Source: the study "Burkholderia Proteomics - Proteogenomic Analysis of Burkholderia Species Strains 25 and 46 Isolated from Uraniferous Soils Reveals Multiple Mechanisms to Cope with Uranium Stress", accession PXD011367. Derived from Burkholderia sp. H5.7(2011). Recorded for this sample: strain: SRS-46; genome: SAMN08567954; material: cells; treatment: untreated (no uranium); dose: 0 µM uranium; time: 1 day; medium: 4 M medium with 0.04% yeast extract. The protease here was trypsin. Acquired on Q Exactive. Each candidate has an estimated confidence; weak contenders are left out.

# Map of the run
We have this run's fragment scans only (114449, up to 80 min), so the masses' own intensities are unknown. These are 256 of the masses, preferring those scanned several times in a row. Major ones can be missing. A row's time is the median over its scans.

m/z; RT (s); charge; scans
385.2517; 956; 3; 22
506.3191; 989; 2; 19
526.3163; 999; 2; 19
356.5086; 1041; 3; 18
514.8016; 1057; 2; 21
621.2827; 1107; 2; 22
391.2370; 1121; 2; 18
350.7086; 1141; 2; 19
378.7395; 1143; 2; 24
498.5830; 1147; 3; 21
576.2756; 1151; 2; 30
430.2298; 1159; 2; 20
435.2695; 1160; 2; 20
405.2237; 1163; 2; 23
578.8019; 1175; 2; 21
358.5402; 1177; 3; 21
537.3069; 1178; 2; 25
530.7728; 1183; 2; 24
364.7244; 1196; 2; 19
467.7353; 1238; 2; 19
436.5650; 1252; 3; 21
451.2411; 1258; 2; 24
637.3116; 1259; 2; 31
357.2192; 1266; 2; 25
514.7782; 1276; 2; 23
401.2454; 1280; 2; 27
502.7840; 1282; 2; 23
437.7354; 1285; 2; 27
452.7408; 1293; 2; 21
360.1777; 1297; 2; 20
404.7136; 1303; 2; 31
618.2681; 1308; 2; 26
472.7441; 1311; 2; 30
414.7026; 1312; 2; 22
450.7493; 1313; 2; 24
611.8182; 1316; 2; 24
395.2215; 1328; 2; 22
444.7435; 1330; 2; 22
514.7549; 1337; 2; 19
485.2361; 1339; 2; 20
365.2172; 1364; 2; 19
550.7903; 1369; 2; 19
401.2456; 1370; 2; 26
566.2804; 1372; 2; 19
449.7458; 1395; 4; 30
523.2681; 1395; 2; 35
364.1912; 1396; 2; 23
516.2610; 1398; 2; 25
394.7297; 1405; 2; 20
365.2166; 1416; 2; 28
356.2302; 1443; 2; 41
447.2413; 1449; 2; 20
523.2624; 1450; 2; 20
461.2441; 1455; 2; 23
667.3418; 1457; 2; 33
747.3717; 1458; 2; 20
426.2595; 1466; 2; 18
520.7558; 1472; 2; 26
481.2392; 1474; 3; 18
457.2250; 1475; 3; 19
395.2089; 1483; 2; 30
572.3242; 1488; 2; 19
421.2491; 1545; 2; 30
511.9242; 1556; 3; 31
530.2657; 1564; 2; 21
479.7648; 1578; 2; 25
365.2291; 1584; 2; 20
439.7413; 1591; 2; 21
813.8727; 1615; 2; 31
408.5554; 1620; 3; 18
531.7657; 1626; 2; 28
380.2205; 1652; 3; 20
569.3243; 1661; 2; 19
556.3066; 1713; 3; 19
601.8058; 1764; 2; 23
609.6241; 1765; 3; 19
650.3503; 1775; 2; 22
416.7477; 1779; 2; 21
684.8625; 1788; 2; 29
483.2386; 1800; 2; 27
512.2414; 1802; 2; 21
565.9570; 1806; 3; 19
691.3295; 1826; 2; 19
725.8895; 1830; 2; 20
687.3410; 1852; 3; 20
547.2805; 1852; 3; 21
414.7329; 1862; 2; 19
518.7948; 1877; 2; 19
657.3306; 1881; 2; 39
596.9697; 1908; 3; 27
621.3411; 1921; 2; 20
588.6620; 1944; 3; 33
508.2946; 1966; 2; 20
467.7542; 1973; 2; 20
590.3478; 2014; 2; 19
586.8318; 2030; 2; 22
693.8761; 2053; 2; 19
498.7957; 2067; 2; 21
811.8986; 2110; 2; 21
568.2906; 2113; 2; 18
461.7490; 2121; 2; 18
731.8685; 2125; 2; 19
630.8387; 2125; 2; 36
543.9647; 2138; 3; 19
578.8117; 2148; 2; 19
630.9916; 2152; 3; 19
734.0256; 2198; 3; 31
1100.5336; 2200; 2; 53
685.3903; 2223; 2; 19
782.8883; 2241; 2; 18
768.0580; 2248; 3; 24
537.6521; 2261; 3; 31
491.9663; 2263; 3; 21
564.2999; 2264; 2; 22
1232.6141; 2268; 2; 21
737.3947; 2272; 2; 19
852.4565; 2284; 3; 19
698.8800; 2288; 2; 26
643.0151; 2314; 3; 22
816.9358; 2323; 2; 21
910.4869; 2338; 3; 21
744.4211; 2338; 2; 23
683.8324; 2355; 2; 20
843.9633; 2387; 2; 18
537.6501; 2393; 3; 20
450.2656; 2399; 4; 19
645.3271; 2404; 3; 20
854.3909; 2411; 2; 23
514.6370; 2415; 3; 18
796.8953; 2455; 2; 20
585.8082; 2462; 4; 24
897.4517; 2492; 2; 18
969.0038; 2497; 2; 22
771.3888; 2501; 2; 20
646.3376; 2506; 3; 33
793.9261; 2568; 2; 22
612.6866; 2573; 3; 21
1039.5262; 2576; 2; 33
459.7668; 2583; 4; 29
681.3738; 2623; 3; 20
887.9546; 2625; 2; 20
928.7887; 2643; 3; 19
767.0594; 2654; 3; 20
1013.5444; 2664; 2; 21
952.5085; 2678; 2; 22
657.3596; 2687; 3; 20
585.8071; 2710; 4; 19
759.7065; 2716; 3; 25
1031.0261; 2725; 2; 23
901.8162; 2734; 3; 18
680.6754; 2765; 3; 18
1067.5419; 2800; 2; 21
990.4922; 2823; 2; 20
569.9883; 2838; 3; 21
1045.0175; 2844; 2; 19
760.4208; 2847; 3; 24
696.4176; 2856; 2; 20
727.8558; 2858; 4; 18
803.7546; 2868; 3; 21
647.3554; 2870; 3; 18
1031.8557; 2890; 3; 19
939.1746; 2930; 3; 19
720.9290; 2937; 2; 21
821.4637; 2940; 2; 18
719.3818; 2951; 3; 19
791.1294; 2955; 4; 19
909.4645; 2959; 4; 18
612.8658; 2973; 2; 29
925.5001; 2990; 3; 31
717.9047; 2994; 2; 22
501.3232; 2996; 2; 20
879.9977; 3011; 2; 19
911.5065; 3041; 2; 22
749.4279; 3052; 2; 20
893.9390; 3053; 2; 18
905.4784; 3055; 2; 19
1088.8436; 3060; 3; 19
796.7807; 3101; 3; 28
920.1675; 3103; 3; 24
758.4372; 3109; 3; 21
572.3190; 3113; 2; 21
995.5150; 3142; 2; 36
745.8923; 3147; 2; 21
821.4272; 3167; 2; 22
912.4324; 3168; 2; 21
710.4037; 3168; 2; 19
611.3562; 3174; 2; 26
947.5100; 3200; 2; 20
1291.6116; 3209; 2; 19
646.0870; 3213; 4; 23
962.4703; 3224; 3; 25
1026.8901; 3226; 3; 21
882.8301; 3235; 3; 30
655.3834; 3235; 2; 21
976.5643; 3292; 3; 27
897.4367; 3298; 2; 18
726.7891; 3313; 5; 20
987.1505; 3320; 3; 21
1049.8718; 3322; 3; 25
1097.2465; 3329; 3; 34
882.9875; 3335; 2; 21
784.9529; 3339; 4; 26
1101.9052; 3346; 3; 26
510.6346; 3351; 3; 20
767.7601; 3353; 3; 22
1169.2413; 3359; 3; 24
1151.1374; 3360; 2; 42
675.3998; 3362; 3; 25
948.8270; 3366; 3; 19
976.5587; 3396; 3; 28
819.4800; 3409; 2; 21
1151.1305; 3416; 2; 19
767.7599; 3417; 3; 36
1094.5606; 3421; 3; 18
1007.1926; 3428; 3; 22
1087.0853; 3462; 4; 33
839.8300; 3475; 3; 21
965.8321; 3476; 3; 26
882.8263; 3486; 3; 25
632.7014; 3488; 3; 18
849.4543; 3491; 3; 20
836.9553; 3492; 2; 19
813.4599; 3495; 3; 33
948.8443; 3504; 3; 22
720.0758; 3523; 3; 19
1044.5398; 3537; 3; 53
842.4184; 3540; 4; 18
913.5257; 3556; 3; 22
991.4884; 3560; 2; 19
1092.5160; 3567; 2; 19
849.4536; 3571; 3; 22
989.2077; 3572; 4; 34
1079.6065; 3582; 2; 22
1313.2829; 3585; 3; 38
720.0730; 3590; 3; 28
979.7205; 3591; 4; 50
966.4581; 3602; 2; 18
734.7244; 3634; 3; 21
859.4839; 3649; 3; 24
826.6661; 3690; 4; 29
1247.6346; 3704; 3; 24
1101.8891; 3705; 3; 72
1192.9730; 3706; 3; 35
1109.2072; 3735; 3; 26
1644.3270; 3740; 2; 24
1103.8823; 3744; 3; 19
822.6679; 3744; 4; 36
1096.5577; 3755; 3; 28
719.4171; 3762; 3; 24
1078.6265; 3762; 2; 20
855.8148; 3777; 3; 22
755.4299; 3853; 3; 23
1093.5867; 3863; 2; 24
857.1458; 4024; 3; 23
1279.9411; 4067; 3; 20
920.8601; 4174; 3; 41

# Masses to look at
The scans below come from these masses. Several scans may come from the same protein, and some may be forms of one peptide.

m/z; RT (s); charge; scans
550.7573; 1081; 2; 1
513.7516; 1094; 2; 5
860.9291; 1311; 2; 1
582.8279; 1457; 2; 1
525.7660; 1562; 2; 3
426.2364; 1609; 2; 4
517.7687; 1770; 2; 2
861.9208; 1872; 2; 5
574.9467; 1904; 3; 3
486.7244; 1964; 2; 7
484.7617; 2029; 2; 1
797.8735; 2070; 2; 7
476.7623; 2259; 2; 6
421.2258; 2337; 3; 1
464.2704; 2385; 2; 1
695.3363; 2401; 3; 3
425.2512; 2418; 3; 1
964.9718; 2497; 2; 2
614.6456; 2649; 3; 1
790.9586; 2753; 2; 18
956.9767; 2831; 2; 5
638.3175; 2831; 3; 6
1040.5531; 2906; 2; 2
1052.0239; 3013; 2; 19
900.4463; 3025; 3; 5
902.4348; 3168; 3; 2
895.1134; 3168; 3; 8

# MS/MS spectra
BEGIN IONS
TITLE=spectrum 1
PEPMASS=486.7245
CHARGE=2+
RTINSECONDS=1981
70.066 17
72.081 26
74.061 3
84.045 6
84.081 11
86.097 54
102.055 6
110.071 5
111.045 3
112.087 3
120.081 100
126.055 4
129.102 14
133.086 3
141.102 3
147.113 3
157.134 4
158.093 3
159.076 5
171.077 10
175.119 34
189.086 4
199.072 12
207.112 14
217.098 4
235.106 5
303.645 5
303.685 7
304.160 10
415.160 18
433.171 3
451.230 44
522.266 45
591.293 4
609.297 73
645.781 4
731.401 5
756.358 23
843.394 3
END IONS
Possible peptides:
  ESFSAFER (prob. 99%)
From: Protein translocase subunit SecA (secA, A0AB73FRY0, Burkholderia ubonensis)
Peak labels: imm(E-H2O) at 84.05, a1 at 102.06, imm(R-NH3) at 112.09, imm(F) at 120.08, y1-NH3 at 158.09, int. SA at 159.08, y1 at 175.12, a2 at 189.09, b2-H2O at 199.07, int. SF-CO at 207.11, int. SF-H2O at 217.10, int. SF at 235.11, y2 at 304.16, b4-H2O at 433.17, y3 at 451.23, y4 at 522.27, y5-H2O at 591.29, y5 at 609.30, y6 at 756.36, y7 at 843.39

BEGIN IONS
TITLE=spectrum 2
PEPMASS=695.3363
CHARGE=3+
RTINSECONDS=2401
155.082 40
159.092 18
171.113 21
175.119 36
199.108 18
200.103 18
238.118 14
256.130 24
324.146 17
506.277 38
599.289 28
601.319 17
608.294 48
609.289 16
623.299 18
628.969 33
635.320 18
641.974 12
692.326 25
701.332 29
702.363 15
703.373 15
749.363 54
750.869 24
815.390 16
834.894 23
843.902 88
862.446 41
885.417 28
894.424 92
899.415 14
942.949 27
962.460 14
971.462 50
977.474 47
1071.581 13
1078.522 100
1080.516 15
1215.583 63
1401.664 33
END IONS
Possible peptides:
  AAGPTGEVWHTDINESMLR (prob. 99%)
From: Ubiquinone/menaquinone biosynthesis C-methyltransferase UbiE (ubiE, A0AAQ0JN74, Burkholderia cepacia)
Peak labels: int. GP at 155.08, imm(W) at 159.09, int. PT-CO at 171.11, y1 at 175.12, int. PT at 199.11, b3 at 200.10, int. GPT-H2O at 238.12, int. GPT at 256.13, int. WH at 324.15, y4 at 506.28, y10-H2O^2 at 599.29, y10^2 at 608.29, y16^3 at 628.97, y5 at 635.32, y11-H2O^2 at 692.33, y11^2 at 701.33, y6 at 749.36, y12^2 at 750.87, y13^2 at 815.39, y14-H2O^2 at 834.89, y14^2 at 843.90, y7 at 862.45, y15-H2O^2 at 885.42, y15^2 at 894.42, y16^2 at 942.95, y17-H2O^2 at 962.46, y17^2 at 971.46, y8 at 977.47, y9 at 1078.52, y10 at 1215.58, y11 at 1401.66

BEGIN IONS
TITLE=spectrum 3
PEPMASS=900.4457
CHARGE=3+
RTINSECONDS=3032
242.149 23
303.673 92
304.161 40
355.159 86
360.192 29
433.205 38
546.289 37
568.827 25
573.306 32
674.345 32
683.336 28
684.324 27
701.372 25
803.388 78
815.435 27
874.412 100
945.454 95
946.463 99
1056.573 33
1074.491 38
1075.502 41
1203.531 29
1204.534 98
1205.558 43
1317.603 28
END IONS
Possible peptides:
  IVM(ox)NVQIQSPEQLEEAAEQIEER (prob. 99%)
From: Protein translocase subunit SecA (secA, A0AB73FRY0, Burkholderia ubonensis)
Peak labels: int. QI at 242.15, y2 at 304.16, int. PEQ at 355.16, b3 at 360.19, y3 at 433.21, y4 at 546.29, b5 at 573.31, y5 at 674.35, b6 at 701.37, y6 at 803.39, y7 at 874.41, y8 at 945.45, y8 M+1 at 946.46, y9 at 1074.49, y9 M+1 at 1075.50, y10 at 1203.53

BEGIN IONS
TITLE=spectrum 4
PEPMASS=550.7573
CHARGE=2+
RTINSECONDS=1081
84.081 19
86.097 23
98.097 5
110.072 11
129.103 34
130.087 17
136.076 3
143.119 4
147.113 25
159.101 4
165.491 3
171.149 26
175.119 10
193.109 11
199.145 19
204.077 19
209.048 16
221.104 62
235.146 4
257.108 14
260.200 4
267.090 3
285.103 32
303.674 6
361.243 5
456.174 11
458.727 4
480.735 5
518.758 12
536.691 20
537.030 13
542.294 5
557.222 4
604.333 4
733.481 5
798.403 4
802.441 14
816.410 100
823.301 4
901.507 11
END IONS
Possible peptides:
  M(ox)HPDQDTLK (prob. 99%)
From: Ubiquinone/menaquinone biosynthesis C-methyltransferase UbiE (ubiE, A0AAQ0JN74, Burkholderia cepacia)
Peak labels: imm(K-NH3) at 84.08, imm(L/I) at 86.10, imm(H) at 110.07, y1-H2O at 129.10, y1-NH3 at 130.09, y1 at 147.11, b2-CH4SO at 221.10, a2 at 257.11, y2 at 260.20, b2-H2O at 267.09, b2 at 285.10, y3 at 361.24, int. PDQD at 456.17, prec-CH4SO^2 at 518.76, int. PDQDT at 557.22, y5 at 604.33, y7-H2O at 798.40, y7 at 816.41, b7-H2O at 823.30

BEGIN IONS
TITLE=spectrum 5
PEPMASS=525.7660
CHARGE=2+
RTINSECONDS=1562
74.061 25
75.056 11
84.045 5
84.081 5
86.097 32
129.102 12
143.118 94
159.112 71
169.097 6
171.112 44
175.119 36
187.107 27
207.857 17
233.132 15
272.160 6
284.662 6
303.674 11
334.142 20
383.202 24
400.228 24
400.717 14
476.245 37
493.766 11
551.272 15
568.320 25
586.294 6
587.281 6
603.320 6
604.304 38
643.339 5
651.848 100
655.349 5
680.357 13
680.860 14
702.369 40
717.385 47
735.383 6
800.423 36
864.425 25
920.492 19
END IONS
Possible peptides:
  SVM(ox)LQSVDR (prob. 99%)
From: Protein translocase subunit SecA (secA, A0AB73FRY0, Burkholderia ubonensis)
Peak labels: imm(Q-NH3) at 84.05, imm(L/I) at 86.10, a2 at 159.11, b2-H2O at 169.10, y1 at 175.12, b2 at 187.11, b3 at 334.14, y4 at 476.25, prec-CH4SO^2 at 493.77, y5-H2O at 586.29, y5-NH3 at 587.28, y5 at 604.30, y6 at 717.39, y7-CH4SO at 800.42, y7 at 864.43

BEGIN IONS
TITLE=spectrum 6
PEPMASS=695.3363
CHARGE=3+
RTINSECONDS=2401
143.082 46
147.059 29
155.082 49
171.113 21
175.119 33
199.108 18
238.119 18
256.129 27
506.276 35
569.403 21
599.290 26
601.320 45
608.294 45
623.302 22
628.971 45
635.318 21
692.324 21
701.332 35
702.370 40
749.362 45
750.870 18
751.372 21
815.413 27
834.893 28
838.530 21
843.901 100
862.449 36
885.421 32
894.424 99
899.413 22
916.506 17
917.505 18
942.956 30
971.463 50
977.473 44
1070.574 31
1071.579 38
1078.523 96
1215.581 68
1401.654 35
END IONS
Same precursor as scan 2 and at about the same time. Recurring here: scan 2's y11, y11^2, y12^2, y14^2, y15^2, y16^2, y16^3 and y17^2.
Possible peptides:
  AAGPTGEVWHTDINESMLR (prob. 99%)
From: Ubiquinone/menaquinone biosynthesis C-methyltransferase UbiE (ubiE, A0AAQ0JN74, Burkholderia cepacia)
Peak labels: b2 at 143.08, int. GP at 155.08, int. PT-CO at 171.11, y1 at 175.12, int. PT at 199.11, int. GPT-H2O at 238.12, int. GPT at 256.13, y4 at 506.28, y10-H2O^2 at 599.29, y10^2 at 608.29, y16^3 at 628.97, y5 at 635.32, y11-H2O^2 at 692.32, y11^2 at 701.33, y6 at 749.36, y12^2 at 750.87, y12^2 M+1 at 751.37, y14-H2O^2 at 834.89, y14^2 at 843.90, y7 at 862.45, y15-H2O^2 at 885.42, y15^2 at 894.42, y16^2 at 942.96, y17^2 at 971.46, y8 at 977.47, y9 at 1078.52, y10 at 1215.58, y11 at 1401.65

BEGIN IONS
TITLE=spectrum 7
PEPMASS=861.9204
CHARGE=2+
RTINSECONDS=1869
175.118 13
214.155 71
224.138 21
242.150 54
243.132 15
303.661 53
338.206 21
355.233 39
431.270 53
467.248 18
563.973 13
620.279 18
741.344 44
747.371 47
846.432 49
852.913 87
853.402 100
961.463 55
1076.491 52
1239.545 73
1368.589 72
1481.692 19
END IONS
Possible peptides:
  QLLEYDDVSNDQRK (prob. 99%)
From: Protein translocase subunit SecA (secA, A0AB73FRY0, Burkholderia ubonensis)
Peak labels: a2 at 214.16, b2-H2O at 224.14, b2 at 242.15, int. LE at 243.13, b3-NH3 at 338.21, b3 at 355.23, y3 at 431.27, b4-NH3 at 467.25, y10^2 at 620.28, y12^2 at 741.34, y6 at 747.37, y7 at 846.43, prec-H2O^2 at 852.91, prec-NH3^2 at 853.40, y8 at 961.46, y9 at 1076.49, y10 at 1239.55, y11 at 1368.59, y12 at 1481.69

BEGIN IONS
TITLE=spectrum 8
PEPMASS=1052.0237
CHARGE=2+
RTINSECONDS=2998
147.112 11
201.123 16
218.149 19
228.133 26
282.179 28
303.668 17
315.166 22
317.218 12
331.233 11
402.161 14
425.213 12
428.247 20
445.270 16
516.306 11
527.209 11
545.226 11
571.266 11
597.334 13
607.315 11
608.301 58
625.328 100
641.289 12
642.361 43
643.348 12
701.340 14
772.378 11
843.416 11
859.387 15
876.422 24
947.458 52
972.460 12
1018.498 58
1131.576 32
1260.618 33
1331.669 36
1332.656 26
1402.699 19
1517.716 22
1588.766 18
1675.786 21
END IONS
Possible peptides: no confident match

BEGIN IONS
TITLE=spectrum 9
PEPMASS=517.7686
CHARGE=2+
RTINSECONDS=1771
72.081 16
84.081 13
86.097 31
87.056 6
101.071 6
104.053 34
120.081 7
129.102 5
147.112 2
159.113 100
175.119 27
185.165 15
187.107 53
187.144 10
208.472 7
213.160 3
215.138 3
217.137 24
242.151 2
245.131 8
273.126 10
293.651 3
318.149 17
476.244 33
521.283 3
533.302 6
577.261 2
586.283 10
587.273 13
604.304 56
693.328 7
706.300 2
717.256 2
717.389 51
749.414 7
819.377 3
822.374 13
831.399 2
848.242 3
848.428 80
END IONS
Compared with scan 5, the neutral mass is about 15.99 Da lighter. Recurring here: that scan's b2, y1, y4, y5 and y6. Moved by the same mass: scan 5's b3 to 318.15, y7 to 848.43.
Possible peptides:
  SVMLQSVDR (prob. 99%)
From: Protein translocase subunit SecA (secA, A0AB73FRY0, Burkholderia ubonensis)
Peak labels: imm(V) at 72.08, imm(L/I) at 86.10, imm(Q) at 101.07, imm(M) at 104.05, a2 at 159.11, y1 at 175.12, b2 at 187.11, int. ML-CO at 217.14, int. LQ at 242.15, int. ML at 245.13, y5-H2O^2 at 293.65, b3 at 318.15, y4 at 476.24, y5-NH3 at 587.27, y5 at 604.30, y6 at 717.39, y7-NH3 at 831.40, y7 at 848.43

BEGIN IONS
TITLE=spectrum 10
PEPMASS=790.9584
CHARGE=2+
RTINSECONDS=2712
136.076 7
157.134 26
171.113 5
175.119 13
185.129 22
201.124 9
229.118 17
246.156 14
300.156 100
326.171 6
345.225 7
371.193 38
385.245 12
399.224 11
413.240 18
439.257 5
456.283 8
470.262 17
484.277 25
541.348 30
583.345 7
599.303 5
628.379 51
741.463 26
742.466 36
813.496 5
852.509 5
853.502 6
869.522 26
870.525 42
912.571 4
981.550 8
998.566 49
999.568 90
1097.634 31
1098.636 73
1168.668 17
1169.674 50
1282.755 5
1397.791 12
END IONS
Possible peptides: unknown

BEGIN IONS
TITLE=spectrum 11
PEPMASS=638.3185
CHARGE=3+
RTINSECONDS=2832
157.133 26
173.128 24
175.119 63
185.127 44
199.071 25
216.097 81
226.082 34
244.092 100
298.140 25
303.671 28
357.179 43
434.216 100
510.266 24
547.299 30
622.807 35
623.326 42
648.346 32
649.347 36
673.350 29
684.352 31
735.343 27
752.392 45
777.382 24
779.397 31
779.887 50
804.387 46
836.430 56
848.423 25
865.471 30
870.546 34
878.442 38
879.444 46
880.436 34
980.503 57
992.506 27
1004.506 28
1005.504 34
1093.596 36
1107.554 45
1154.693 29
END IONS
Possible peptides:
  NELLEAHDITETIGAMR (prob. 99%)
From: Protein translocase subunit SecA (secA, A0AB73FRY0, Burkholderia ubonensis)
Peak labels: y1 at 175.12, a2 at 216.10, b2-H2O at 226.08, b2 at 244.09, b3 at 357.18, y4 at 434.22, y5 at 547.30, y6 at 648.35, y7 at 777.38, b15^2 at 804.39, y8 at 878.44

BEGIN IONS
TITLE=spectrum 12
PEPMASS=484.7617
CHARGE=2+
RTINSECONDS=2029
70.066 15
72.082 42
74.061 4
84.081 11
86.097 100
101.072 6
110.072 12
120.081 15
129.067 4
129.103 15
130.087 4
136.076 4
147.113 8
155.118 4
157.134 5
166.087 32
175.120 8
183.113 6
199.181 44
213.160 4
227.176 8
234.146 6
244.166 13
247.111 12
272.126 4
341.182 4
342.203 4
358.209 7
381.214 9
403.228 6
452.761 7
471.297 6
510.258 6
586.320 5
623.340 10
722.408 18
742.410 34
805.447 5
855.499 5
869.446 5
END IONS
Possible peptides:
  VM(ox)VLEFSK (prob. 99%)
From: Ubiquinone/menaquinone biosynthesis C-methyltransferase UbiE (ubiE, A0AAQ0JN74, Burkholderia cepacia)
Peak labels: imm(V) at 72.08, imm(K-NH3) at 84.08, imm(L/I) at 86.10, imm(F) at 120.08, y1-H2O at 129.10, y1-NH3 at 130.09, y1 at 147.11, b2-CH4SO at 183.11, int. VL at 213.16, y2 at 234.15, b2 at 247.11, int. VLE at 342.20, y3 at 381.21, prec-CH4SO^2 at 452.76, y4 at 510.26, y5 at 623.34, y6 at 722.41, y7-CH4SO at 805.45, y7 at 869.45
Probable second peptide in the scan: IIGVDINPK/2 at m/z 484.79, with b2 at 227.18, y2 at 244.17, y3 at 358.21, y4 at 471.30, y5 at 586.32, y7 at 742.41, y8 at 855.50

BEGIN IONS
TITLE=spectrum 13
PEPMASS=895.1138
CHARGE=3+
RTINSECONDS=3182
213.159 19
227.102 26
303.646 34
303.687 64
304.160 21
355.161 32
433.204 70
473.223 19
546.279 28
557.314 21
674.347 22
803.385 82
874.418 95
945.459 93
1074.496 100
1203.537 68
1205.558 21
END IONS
Compared with scan 3, this peptide measures about 16.00 Da lighter. The peaks in common include scan 3's y3, y4, y5, y6, y7, y8, y9 and y10. Shifted by that mass: scan 3's b5 to 557.31.
Possible peptides:
  IVMNVQIQSPEQLEEAAEQIEER (prob. 99%)
From: Protein translocase subunit SecA (secA, A0AB73FRY0, Burkholderia ubonensis)
Peak labels: b2 at 213.16, int. PE at 227.10, y2 at 304.16, int. PEQ at 355.16, y3 at 433.20, y4 at 546.28, b5 at 557.31, y5 at 674.35, y6 at 803.39, y7 at 874.42, y8 at 945.46, y9 at 1074.50, y10 at 1203.54

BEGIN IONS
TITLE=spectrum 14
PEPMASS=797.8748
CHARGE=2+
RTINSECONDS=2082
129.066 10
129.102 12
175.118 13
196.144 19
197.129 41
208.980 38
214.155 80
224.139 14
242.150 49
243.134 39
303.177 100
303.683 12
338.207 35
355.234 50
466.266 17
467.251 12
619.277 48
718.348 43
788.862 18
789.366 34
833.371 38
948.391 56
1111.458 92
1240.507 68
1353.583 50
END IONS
Relative to scan 7, this peptide measures about 128.09 Da lighter. The peaks in common include that scan's b2 and b3. Moved by the same mass: scan 7's y3 to 303.18 (y2 here), y6 to 619.28 (y5 here), y7 to 718.35 (y6 here), y8 to 833.37 (y7 here), y9 to 948.39 (y8 here).
Possible peptides:
  QLLEYDDVSNDQR (prob. 99%)
From: Protein translocase subunit SecA (secA, A0AB73FRY0, Burkholderia ubonensis)
Peak labels: y1 at 175.12, a2 at 214.16, b2-H2O at 224.14, b2 at 242.15, int. LE at 243.13, y2 at 303.18, b3-NH3 at 338.21, b3 at 355.23, b4-H2O at 466.27, b4-NH3 at 467.25, y5 at 619.28, y6 at 718.35, prec-H2O^2 at 788.86, prec-NH3^2 at 789.37, y7 at 833.37, y8 at 948.39, y9 at 1111.46, y10 at 1240.51, y11 at 1353.58

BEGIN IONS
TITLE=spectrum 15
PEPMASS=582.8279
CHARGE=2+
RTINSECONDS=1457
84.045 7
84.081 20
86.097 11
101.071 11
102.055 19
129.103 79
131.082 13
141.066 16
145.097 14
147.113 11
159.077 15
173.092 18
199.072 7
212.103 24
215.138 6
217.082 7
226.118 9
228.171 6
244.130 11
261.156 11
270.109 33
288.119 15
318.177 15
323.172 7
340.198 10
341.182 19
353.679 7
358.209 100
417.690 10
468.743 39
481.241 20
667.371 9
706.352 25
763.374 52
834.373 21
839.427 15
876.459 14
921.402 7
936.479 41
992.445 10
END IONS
Possible peptides:
  KVPGGYSLSGAK via the M+1 peak (prob. 75%)
  another sequence or form (prob. 25%)
From: glutaryl-CoA dehydrogenase (ETF) (C5615_31940, A0A2S8I9W8, Burkholderia cepacia), if the peptide is right
Peak labels: imm(K-NH3) at 84.08, imm(L/I) at 86.10, y1-H2O at 129.10, y1 at 147.11, b2 at 228.17, y10^2 at 468.74, y9 at 839.43, y10 at 936.48

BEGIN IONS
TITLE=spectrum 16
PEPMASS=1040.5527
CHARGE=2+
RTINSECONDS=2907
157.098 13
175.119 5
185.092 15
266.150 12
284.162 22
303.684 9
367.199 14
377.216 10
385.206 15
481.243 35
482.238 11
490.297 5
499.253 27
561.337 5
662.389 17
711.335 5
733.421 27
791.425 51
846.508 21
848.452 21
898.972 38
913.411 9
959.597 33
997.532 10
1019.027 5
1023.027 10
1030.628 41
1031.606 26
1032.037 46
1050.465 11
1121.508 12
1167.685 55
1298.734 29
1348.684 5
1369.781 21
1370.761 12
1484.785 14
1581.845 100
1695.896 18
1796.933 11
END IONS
Possible peptides:
  SPVTNPDAMHALLATALTTR (prob. 99%)
From: Adenylate cyclase (C5615_08360, A0A2S8IYM0, Burkholderia cepacia)
Peak labels: a2 at 157.10, y1 at 175.12, b2 at 185.09, b3-H2O at 266.15, b3 at 284.16, b4-H2O at 367.20, y3 at 377.22, b4 at 385.21, b5-H2O at 481.24, y4 at 490.30, b5 at 499.25, y5 at 561.34, y6 at 662.39, b7 at 711.34, y7 at 733.42, y15^2 at 791.43, y8 at 846.51, y16^2 at 848.45, y17^2 at 898.97, b9 at 913.41, y9 at 959.60, y10 at 1030.63, prec-NH3^2 at 1032.04, b10 at 1050.47, b11 at 1121.51, y11 at 1167.69, y12 at 1298.73, y13 at 1369.78, y14 at 1484.79, y15 at 1581.85, y16 at 1695.90, y17 at 1796.93

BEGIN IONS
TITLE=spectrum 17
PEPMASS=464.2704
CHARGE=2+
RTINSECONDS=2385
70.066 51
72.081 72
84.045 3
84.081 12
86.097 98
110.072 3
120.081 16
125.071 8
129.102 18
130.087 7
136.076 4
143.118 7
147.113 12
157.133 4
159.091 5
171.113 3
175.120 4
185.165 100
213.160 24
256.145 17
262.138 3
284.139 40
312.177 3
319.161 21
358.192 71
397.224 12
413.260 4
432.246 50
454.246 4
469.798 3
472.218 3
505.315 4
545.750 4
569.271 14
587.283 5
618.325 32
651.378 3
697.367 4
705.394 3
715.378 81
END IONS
Possible peptides:
  VLPWLGDK (prob. 99%)
From: Ubiquinone/menaquinone biosynthesis C-methyltransferase UbiE (ubiE, A0AAQ0JN74, Burkholderia cepacia)
Peak labels: imm(P) at 70.07, imm(V) at 72.08, imm(K-NH3) at 84.08, imm(L/I) at 86.10, y1-H2O at 129.10, y1-NH3 at 130.09, int. LG-CO at 143.12, y1 at 147.11, imm(W) at 159.09, int. LG at 171.11, a2 at 185.17, b2 at 213.16, int. PW-CO at 256.15, y2 at 262.14, int. PW at 284.14, y3 at 319.16, y6^2 at 358.19, int. LPW at 397.22, y4 at 432.25, int. PWLG at 454.25, int. WLGD at 472.22, int. PWLGD at 569.27, y5 at 618.33, y6-H2O at 697.37, y6 at 715.38

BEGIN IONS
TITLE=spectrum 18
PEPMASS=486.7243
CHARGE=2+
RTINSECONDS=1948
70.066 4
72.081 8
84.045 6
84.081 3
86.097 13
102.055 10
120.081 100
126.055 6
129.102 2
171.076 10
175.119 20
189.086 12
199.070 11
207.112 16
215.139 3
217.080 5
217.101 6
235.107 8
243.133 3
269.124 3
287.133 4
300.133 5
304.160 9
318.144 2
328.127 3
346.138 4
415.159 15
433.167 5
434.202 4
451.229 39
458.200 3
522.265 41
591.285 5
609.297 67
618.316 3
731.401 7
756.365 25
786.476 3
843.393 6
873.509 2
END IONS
Same precursor as scan 1. Recurring here: that scan's y1, y2, y3, y4, y5, y6 and y7.
Possible peptides:
  ESFSAFER (prob. 99%)
From: Protein translocase subunit SecA (secA, A0AB73FRY0, Burkholderia ubonensis)
Peak labels: imm(E-H2O) at 84.05, a1 at 102.06, imm(F) at 120.08, y1 at 175.12, a2 at 189.09, b2-H2O at 199.07, int. SF-CO at 207.11, b2 at 217.08, int. SF at 235.11, y2-NH3 at 287.13, y2 at 304.16, b3-H2O at 346.14, b4-H2O at 433.17, y3-NH3 at 434.20, y3 at 451.23, y4 at 522.27, y5-H2O at 591.29, y5 at 609.30, y6 at 756.37, y7 at 843.39

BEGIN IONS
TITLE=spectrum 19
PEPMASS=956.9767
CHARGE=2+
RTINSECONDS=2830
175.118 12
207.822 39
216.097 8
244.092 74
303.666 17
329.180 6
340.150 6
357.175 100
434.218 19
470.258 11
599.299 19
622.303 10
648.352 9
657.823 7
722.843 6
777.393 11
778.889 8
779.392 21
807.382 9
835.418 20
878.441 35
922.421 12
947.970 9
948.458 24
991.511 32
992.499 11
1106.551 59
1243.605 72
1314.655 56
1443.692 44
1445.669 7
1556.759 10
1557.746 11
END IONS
Same neutral mass as scan 11, at another charge and at about the same time. Shared peaks include scan 11's b2, b3, y1, y4, y6, y7 and y8.
Possible peptides:
  NELLEAHDITETIGAMR (prob. 99%)
From: Protein translocase subunit SecA (secA, A0AB73FRY0, Burkholderia ubonensis)
Peak labels: y1 at 175.12, a2 at 216.10, b2 at 244.09, a3 at 329.18, b3-NH3 at 340.15, b3 at 357.18, y4 at 434.22, b4 at 470.26, b5 at 599.30, y11^2 at 622.30, y6 at 648.35, y12^2 at 657.82, y7 at 777.39, y14^2 at 778.89, y15^2 at 835.42, y8 at 878.44, b8 at 922.42, prec-H2O^2 at 947.97, prec-NH3^2 at 948.46, y9 at 991.51, y10 at 1106.55, y11 at 1243.61, y12 at 1314.66, y13 at 1443.69, y14 at 1556.76

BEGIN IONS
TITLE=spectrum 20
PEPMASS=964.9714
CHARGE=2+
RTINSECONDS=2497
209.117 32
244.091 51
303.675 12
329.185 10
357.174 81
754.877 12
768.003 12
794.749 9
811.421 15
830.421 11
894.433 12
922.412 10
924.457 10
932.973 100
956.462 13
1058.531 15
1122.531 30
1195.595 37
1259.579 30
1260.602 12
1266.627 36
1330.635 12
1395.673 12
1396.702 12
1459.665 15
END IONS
Relative to scan 19, this peptide measures about 15.99 Da heavier. Shared peaks include scan 19's b2, b3 and b8. Moved by the same mass: that scan's y8 to 894.43, y10 to 1122.53, y11 to 1259.58, y12 to 1330.64, y13 to 1459.67.
Possible peptides:
  NELLEAHDITETIGAM(ox)R (prob. 90%)
From: Protein translocase subunit SecA (secA, A0AB73FRY0, Burkholderia ubonensis)
Peak labels: b2 at 244.09, a3 at 329.19, b3 at 357.17, y8 at 894.43, b8 at 922.41, prec-NH3^2 at 956.46, y10-CH4SO at 1058.53, y10 at 1122.53, y11-CH4SO at 1195.60, y11 at 1259.58, y12-CH4SO at 1266.63, y12 at 1330.64, y13-CH4SO at 1395.67, y13 at 1459.67

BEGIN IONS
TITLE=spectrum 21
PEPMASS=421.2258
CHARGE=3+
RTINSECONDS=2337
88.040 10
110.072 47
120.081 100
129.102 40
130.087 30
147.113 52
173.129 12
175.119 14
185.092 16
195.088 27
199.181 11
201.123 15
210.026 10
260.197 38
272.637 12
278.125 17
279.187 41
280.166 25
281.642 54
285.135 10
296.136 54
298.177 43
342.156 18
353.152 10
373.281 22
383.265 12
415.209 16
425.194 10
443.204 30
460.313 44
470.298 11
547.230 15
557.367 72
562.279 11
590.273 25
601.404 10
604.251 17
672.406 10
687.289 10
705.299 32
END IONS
Possible peptides:
  TGHFFDPSLLK (prob. 99%)
From: Gluconokinase (DM43_2480, A0AA88Z171, Burkholderia cepacia)
Peak labels: imm(D) at 88.04, imm(H) at 110.07, imm(F) at 120.08, y1-H2O at 129.10, y1-NH3 at 130.09, y1 at 147.11, int. SL-CO at 173.13, int. PS at 185.09, int. GH at 195.09, int. SL at 201.12, y2 at 260.20, b3-H2O at 278.13, y5^2 at 279.19, int. PSL-H2O at 280.17, int. HF at 285.14, b3 at 296.14, int. PSL at 298.18, int. GHF at 342.16, b6^2 at 353.15, y3 at 373.28, a4 at 415.21, b4-H2O at 425.19, b4 at 443.20, y4 at 460.31, int. HFFD at 547.23, y5 at 557.37, a5 at 562.28, b5 at 590.27, b6-H2O at 687.29, b6 at 705.30

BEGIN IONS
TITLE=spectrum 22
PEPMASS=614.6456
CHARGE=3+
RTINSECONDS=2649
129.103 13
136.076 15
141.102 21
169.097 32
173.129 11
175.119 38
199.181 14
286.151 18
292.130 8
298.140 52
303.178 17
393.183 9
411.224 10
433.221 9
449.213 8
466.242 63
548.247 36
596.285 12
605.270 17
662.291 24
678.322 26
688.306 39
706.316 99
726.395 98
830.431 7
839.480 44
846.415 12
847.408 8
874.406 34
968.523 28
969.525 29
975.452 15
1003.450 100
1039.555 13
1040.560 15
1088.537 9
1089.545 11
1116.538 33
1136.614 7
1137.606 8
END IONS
Possible peptides:
  RFEDGTPAELIFYQR (prob. 99%)
From: Adenylate cyclase (C5615_08360, A0A2S8IYM0, Burkholderia cepacia)
Peak labels: imm(Y) at 136.08, int. PA-CO at 141.10, int. PA at 169.10, y1 at 175.12, y2-NH3 at 286.15, int. YQ at 292.13, int. PAE at 298.14, y2 at 303.18, b7-H2O^2 at 393.18, int. PAEL at 411.22, b3 at 433.22, y3-NH3 at 449.21, y3 at 466.24, b4 at 548.25, y4-NH3 at 596.29, b5 at 605.27, a6 at 678.32, b6-H2O at 688.31, b6 at 706.32, y5 at 726.40, y6 at 839.48, a8 at 846.42, b8 at 874.41, y7 at 968.52, y7 M+1 at 969.53, a9 at 975.45, b9 at 1003.45, y8 at 1039.56, y8 M+1 at 1040.56, a10 at 1088.54, a10 M+1 at 1089.55, b10 at 1116.54, y9 at 1136.61

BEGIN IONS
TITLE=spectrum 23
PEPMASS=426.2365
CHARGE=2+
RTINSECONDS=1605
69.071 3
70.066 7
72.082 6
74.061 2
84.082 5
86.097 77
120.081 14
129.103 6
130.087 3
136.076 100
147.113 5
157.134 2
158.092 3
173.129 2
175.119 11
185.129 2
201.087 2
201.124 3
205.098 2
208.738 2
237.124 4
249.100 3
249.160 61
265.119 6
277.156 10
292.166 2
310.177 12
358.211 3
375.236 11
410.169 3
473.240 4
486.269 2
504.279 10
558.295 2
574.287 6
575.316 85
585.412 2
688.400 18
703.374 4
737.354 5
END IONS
Possible peptides:
  YLAESIR (prob. 99%)
From: Ubiquinone/menaquinone biosynthesis C-methyltransferase UbiE (ubiE, A0AAQ0JN74, Burkholderia cepacia)
Peak labels: imm(L/I) at 86.10, imm(Y) at 136.08, int. LA-CO at 157.13, y1-NH3 at 158.09, int. SI-CO at 173.13, y1 at 175.12, int. LA at 185.13, int. AE at 201.09, int. SI at 201.12, a2 at 249.16, b2 at 277.16, y3-NH3 at 358.21, y3 at 375.24, y4-H2O at 486.27, y4 at 504.28, y5-NH3 at 558.30, y5 at 575.32, y6 at 688.40

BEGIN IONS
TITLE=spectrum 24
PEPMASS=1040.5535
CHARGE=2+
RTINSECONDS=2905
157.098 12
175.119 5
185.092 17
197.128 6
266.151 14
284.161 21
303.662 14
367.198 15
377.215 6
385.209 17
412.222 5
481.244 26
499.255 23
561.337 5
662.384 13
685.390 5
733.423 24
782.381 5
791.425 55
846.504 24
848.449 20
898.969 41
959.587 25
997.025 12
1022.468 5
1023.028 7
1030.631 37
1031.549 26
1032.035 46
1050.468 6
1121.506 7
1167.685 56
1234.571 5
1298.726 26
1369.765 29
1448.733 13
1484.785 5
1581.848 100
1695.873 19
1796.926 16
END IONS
The same precursor as scan 16 and at about the same time. Recurring here: scan 16's y13, y14, y15, y15^2, y16, y16^2, y17 and y17^2.
Possible peptides:
  SPVTNPDAMHALLATALTTR (prob. 99%)
From: Adenylate cyclase (C5615_08360, A0A2S8IYM0, Burkholderia cepacia)
Peak labels: a2 at 157.10, y1 at 175.12, b2 at 185.09, int. PV at 197.13, b3-H2O at 266.15, b3 at 284.16, b4-H2O at 367.20, y3 at 377.22, b4 at 385.21, int. PVTN at 412.22, b5-H2O at 481.24, b5 at 499.26, y5 at 561.34, y6 at 662.38, y13^2 at 685.39, y7 at 733.42, y15^2 at 791.43, y8 at 846.50, y16^2 at 848.45, y17^2 at 898.97, y9 at 959.59, y19^2 at 997.03, a10 at 1022.47, y10 at 1030.63, prec-H2O^2 at 1031.55, prec-NH3^2 at 1032.04, b10 at 1050.47, b11 at 1121.51, y11 at 1167.69, y12 at 1298.73, y13 at 1369.77, y14 at 1484.79, y15 at 1581.85, y16 at 1695.87, y17 at 1796.93

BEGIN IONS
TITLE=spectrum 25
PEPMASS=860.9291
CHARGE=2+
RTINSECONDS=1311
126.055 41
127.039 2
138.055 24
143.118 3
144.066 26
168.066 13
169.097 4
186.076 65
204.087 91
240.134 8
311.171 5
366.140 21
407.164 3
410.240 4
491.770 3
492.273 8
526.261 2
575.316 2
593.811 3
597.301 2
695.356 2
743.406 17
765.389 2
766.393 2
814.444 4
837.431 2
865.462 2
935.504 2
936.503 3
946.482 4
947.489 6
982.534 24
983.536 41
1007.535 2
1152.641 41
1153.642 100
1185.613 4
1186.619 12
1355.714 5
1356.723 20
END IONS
Possible peptides: no reliable match

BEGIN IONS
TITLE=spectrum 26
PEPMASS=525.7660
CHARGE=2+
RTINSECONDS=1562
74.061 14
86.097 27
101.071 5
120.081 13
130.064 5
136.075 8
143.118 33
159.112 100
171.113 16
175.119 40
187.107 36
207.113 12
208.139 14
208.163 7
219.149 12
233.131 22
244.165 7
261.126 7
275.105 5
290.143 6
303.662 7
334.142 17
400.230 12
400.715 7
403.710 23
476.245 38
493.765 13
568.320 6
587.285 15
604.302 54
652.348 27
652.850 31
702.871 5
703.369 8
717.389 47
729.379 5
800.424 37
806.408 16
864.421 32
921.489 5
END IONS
Same precursor as scan 5 and at about the same time. Recurring here: scan 5's b2, b3, y1, y4, y5, y6 and y7.
Possible peptides:
  SVM(ox)LQSVDR (prob. 99%)
From: Protein translocase subunit SecA (secA, A0AB73FRY0, Burkholderia ubonensis)
Peak labels: imm(L/I) at 86.10, imm(Q) at 101.07, a2 at 159.11, y1 at 175.12, b2 at 187.11, int. M(ox)L-CO at 233.13, int. M(ox)L at 261.13, y2 at 290.14, b3 at 334.14, y4 at 476.25, prec-CH4SO^2 at 493.77, y5 at 604.30, y6 at 717.39, y7-CH4SO at 800.42, y7 at 864.42

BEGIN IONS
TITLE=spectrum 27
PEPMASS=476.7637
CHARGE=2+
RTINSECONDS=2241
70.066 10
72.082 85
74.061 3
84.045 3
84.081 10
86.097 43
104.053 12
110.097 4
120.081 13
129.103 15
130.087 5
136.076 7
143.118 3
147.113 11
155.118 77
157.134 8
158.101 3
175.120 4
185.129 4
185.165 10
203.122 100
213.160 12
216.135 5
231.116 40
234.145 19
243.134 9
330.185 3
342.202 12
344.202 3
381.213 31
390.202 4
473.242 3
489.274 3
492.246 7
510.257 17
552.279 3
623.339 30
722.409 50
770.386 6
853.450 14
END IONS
Relative to scan 12, this peptide measures about 16.00 Da lighter. The peaks in common include that scan's y1, y2, y3, y4, y5 and y6. Moved by the same mass: scan 12's b2 to 231.12, y7 to 853.45.
Possible peptides:
  VMVLEFSK (prob. 99%)
From: Ubiquinone/menaquinone biosynthesis C-methyltransferase UbiE (ubiE, A0AAQ0JN74, Burkholderia cepacia)
Peak labels: imm(V) at 72.08, imm(E-H2O) at 84.05, imm(K-NH3) at 84.08, imm(L/I) at 86.10, imm(M) at 104.05, imm(F) at 120.08, y1-H2O at 129.10, y1-NH3 at 130.09, y1 at 147.11, int. VL-CO at 185.17, a2 at 203.12, int. VL at 213.16, y2-H2O at 216.14, b2 at 231.12, y2 at 234.15, int. LE at 243.13, b3 at 330.19, int. VLE at 342.20, int. MVL at 344.20, y3 at 381.21, int. LEF at 390.20, int. MVLE at 473.24, int. VLEF at 489.27, y4-H2O at 492.25, y4 at 510.26, y5 at 623.34, y6 at 722.41, y7 at 853.45

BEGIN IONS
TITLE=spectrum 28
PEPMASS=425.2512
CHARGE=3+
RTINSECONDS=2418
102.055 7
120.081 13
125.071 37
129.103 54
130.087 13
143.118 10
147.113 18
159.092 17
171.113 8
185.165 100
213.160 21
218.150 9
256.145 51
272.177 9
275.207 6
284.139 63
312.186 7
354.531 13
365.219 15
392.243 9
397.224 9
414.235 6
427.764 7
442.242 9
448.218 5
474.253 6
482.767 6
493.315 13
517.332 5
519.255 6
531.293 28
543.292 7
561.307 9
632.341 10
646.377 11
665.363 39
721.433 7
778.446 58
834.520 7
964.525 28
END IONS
Against scan 17, the neutral mass is about 346.21 Da heavier. The peaks in common include scan 17's b2 and y1. Moved by the same mass, divided by the ion's charge: that scan's y3 to 665.36 (y6 here), y4 to 778.45 (y7 here), y5 to 964.53 (y8 here), y6^2 to 531.29 (y9^2 here).
Possible peptides:
  VLPWLGDKFAK (prob. 99%)
From: Ubiquinone/menaquinone biosynthesis C-methyltransferase UbiE (ubiE, A0AAQ0JN74, Burkholderia cepacia)
Peak labels: imm(F) at 120.08, y1-H2O at 129.10, y1-NH3 at 130.09, int. LG-CO at 143.12, y1 at 147.11, imm(W) at 159.09, int. LG at 171.11, a2 at 185.17, b2 at 213.16, y2 at 218.15, int. PW-CO at 256.15, int. PW at 284.14, y9^3 at 354.53, y3 at 365.22, int. LPW at 397.22, int. LGDK at 414.24, int. GDKF at 448.22, y8-NH3^2 at 474.25, y8^2 at 482.77, y4 at 493.32, y9^2 at 531.29, y6 at 665.36, y7 at 778.45, y8 at 964.53

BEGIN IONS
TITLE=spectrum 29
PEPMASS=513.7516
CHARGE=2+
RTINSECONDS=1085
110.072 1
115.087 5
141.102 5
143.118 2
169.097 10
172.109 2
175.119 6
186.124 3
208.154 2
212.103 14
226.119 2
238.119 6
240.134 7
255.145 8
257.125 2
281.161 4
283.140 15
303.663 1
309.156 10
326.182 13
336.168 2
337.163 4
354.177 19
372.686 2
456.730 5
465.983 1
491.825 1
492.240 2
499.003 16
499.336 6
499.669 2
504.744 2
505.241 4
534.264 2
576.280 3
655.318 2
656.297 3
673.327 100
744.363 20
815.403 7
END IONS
Possible peptides:
  GGPAAPSANER (prob. 99%)
From: DUF4136 domain-containing protein (VL15_26910, A0A0J5WK52, Burkholderia cepacia)
Peak labels: int. PA-CO at 141.10, int. PA at 169.10, y1 at 175.12, b3 at 212.10, int. GPA at 226.12, int. PAA at 240.13, a4 at 255.15, b4 at 283.14, a5 at 326.18, b5-H2O at 336.17, y6^2 at 337.16, b5 at 354.18, y7^2 at 372.69, y9^2 at 456.73, prec-H2O^2 at 504.74, prec-NH3^2 at 505.24, y5 at 576.28, y6-H2O at 655.32, y6-NH3 at 656.30, y6 at 673.33, y7 at 744.36, y8 at 815.40

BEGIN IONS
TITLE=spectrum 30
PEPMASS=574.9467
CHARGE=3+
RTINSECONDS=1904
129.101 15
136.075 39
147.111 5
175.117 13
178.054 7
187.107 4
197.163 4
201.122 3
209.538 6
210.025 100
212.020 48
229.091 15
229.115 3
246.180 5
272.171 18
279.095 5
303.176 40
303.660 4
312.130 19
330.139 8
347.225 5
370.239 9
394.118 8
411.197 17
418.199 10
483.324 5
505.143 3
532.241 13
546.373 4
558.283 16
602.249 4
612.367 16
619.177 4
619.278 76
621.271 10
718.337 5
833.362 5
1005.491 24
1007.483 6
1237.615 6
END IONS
Relative to scan 14, the neutral mass is about 128.08 Da heavier. The peaks in common include scan 14's y1, y2, y5, y6 and y7. Moved by the same mass: scan 14's b2 to 370.24 (b3 here), b3 to 483.32 (b4 here).
Possible peptides:
  KQLLEYDDVSNDQR (prob. 99%)
From: Protein translocase subunit SecA (secA, A0AB73FRY0, Burkholderia ubonensis)
Peak labels: imm(Y) at 136.08, y1 at 175.12, int. VS at 187.11, int. YD at 279.10, y2 at 303.18, b3 at 370.24, int. YDD at 394.12, y3 at 418.20, b4 at 483.32, y4 at 532.24, y5-NH3 at 602.25, b5 at 612.37, y5 at 619.28, y6 at 718.34, y7 at 833.36, b8 at 1005.49

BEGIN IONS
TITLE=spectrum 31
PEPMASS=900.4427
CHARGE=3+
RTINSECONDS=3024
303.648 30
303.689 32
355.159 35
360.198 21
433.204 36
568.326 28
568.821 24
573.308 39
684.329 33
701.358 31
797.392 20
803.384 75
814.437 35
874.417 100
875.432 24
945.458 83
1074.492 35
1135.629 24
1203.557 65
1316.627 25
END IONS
The same precursor as scan 3 and at about the same time. Recurring here: that scan's b5, b6, y3, y6, y7, y8, y9 and y10.
Possible peptides:
  IVM(ox)NVQIQSPEQLEEAAEQIEER (prob. 99%)
From: Protein translocase subunit SecA (secA, A0AB73FRY0, Burkholderia ubonensis)
Peak labels: int. PEQ at 355.16, b3 at 360.20, y3 at 433.20, b5 at 573.31, b6-NH3 at 684.33, b6 at 701.36, y6 at 803.38, b7 at 814.44, y7 at 874.42, y8 at 945.46, y9 at 1074.49, y10 at 1203.56, y11 at 1316.63

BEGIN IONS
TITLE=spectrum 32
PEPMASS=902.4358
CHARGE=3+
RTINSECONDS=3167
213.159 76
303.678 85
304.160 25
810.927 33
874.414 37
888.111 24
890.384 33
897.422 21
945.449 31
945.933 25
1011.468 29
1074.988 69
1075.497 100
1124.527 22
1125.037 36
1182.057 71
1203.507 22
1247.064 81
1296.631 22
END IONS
Possible peptides:
  IVMNVQIQSPEQLEEAAEQIEER, carrying a sodium ion in place of a proton (+21.982 Da) at an undetermined site (prob. 40%)
  another sequence or form (prob. 60%)
From: Protein translocase subunit SecA (secA, A0AB73FRY0, Burkholderia ubonensis), if the peptide is right
Peak labels: b2 at 213.16, y2 at 304.16, y7 at 874.41, y15^2 at 890.38, y8 at 945.45, y18^2 at 1074.99, y18^2 M+1 at 1075.50, y19^2 at 1124.53, y19^2 M+1 at 1125.04, y21^2 at 1247.06

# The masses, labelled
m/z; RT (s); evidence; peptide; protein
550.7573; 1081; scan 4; M(ox)HPDQDTLK; ubiE
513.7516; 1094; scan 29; GGPAAPSANER; DUF4136 domain-containing protein (A0A0J5WK52)
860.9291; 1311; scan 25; unknown; -
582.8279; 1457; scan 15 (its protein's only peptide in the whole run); KVPGGYSLSGAK via the M+1 peak (uncertain); glutaryl-CoA dehydrogenase (ETF) (A0A2S8I9W8), if the peptide is right (rests on one peptide)
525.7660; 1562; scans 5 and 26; SVM(ox)LQSVDR; secA
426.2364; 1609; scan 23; YLAESIR; ubiE
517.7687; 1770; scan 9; SVMLQSVDR; secA
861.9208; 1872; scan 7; QLLEYDDVSNDQRK; secA
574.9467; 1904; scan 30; KQLLEYDDVSNDQR; secA
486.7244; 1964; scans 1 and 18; ESFSAFER; secA
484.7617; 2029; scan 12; VM(ox)VLEFSK; ubiE
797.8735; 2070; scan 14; QLLEYDDVSNDQR; secA
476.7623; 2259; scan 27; VMVLEFSK; ubiE
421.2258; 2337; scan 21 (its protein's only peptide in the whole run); TGHFFDPSLLK; Gluconokinase (A0AA88Z171) (rests on one peptide)
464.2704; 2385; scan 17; VLPWLGDK; ubiE
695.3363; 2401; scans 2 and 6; AAGPTGEVWHTDINESMLR; ubiE
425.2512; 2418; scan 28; VLPWLGDKFAK; ubiE
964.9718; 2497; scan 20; NELLEAHDITETIGAM(ox)R; secA
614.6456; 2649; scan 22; RFEDGTPAELIFYQR; Adenylate cyclase (A0A2S8IYM0)
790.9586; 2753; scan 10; unknown; -
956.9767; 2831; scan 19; NELLEAHDITETIGAMR; secA
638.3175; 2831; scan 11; NELLEAHDITETIGAMR; secA
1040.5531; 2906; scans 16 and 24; SPVTNPDAMHALLATALTTR; Adenylate cyclase (A0A2S8IYM0)
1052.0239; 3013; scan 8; unknown; -
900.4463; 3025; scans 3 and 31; IVM(ox)NVQIQSPEQLEEAAEQIEER; secA
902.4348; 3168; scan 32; IVMNVQIQSPEQLEEAAEQIEER with a sodium ion in place of a proton (+21.982 Da) (unlocalised) (only a guess); secA, if the peptide is right
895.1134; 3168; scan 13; IVMNVQIQSPEQLEEAAEQIEER; secA

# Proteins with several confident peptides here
- Scans 1, 3, 5, 7, 9, 11, 13, 14, 18, 19, 20, 26, 30 and 31: 7 peptides of Protein translocase subunit SecA (secA, A0AB73FRY0, Burkholderia ubonensis). These scans cover residues 653-667, 674-690, 767-783 and 835-857 of its 932 residues. Scan 32 may belong here too.
- Scans 2, 4, 6, 12, 17, 23, 27 and 28: 6 peptides of Ubiquinone/menaquinone biosynthesis C-methyltransferase UbiE (ubiE, A0AAQ0JN74, Burkholderia cepacia). These scans cover residues 79-97, 159-166, 182-192 and 199-214 of its 243 residues.
- Scans 16, 22 and 24: 2 peptides of Adenylate cyclase (C5615_08360, A0A2S8IYM0, Burkholderia cepacia). These scans cover residues 50-64 and 78-97 of its 177 residues.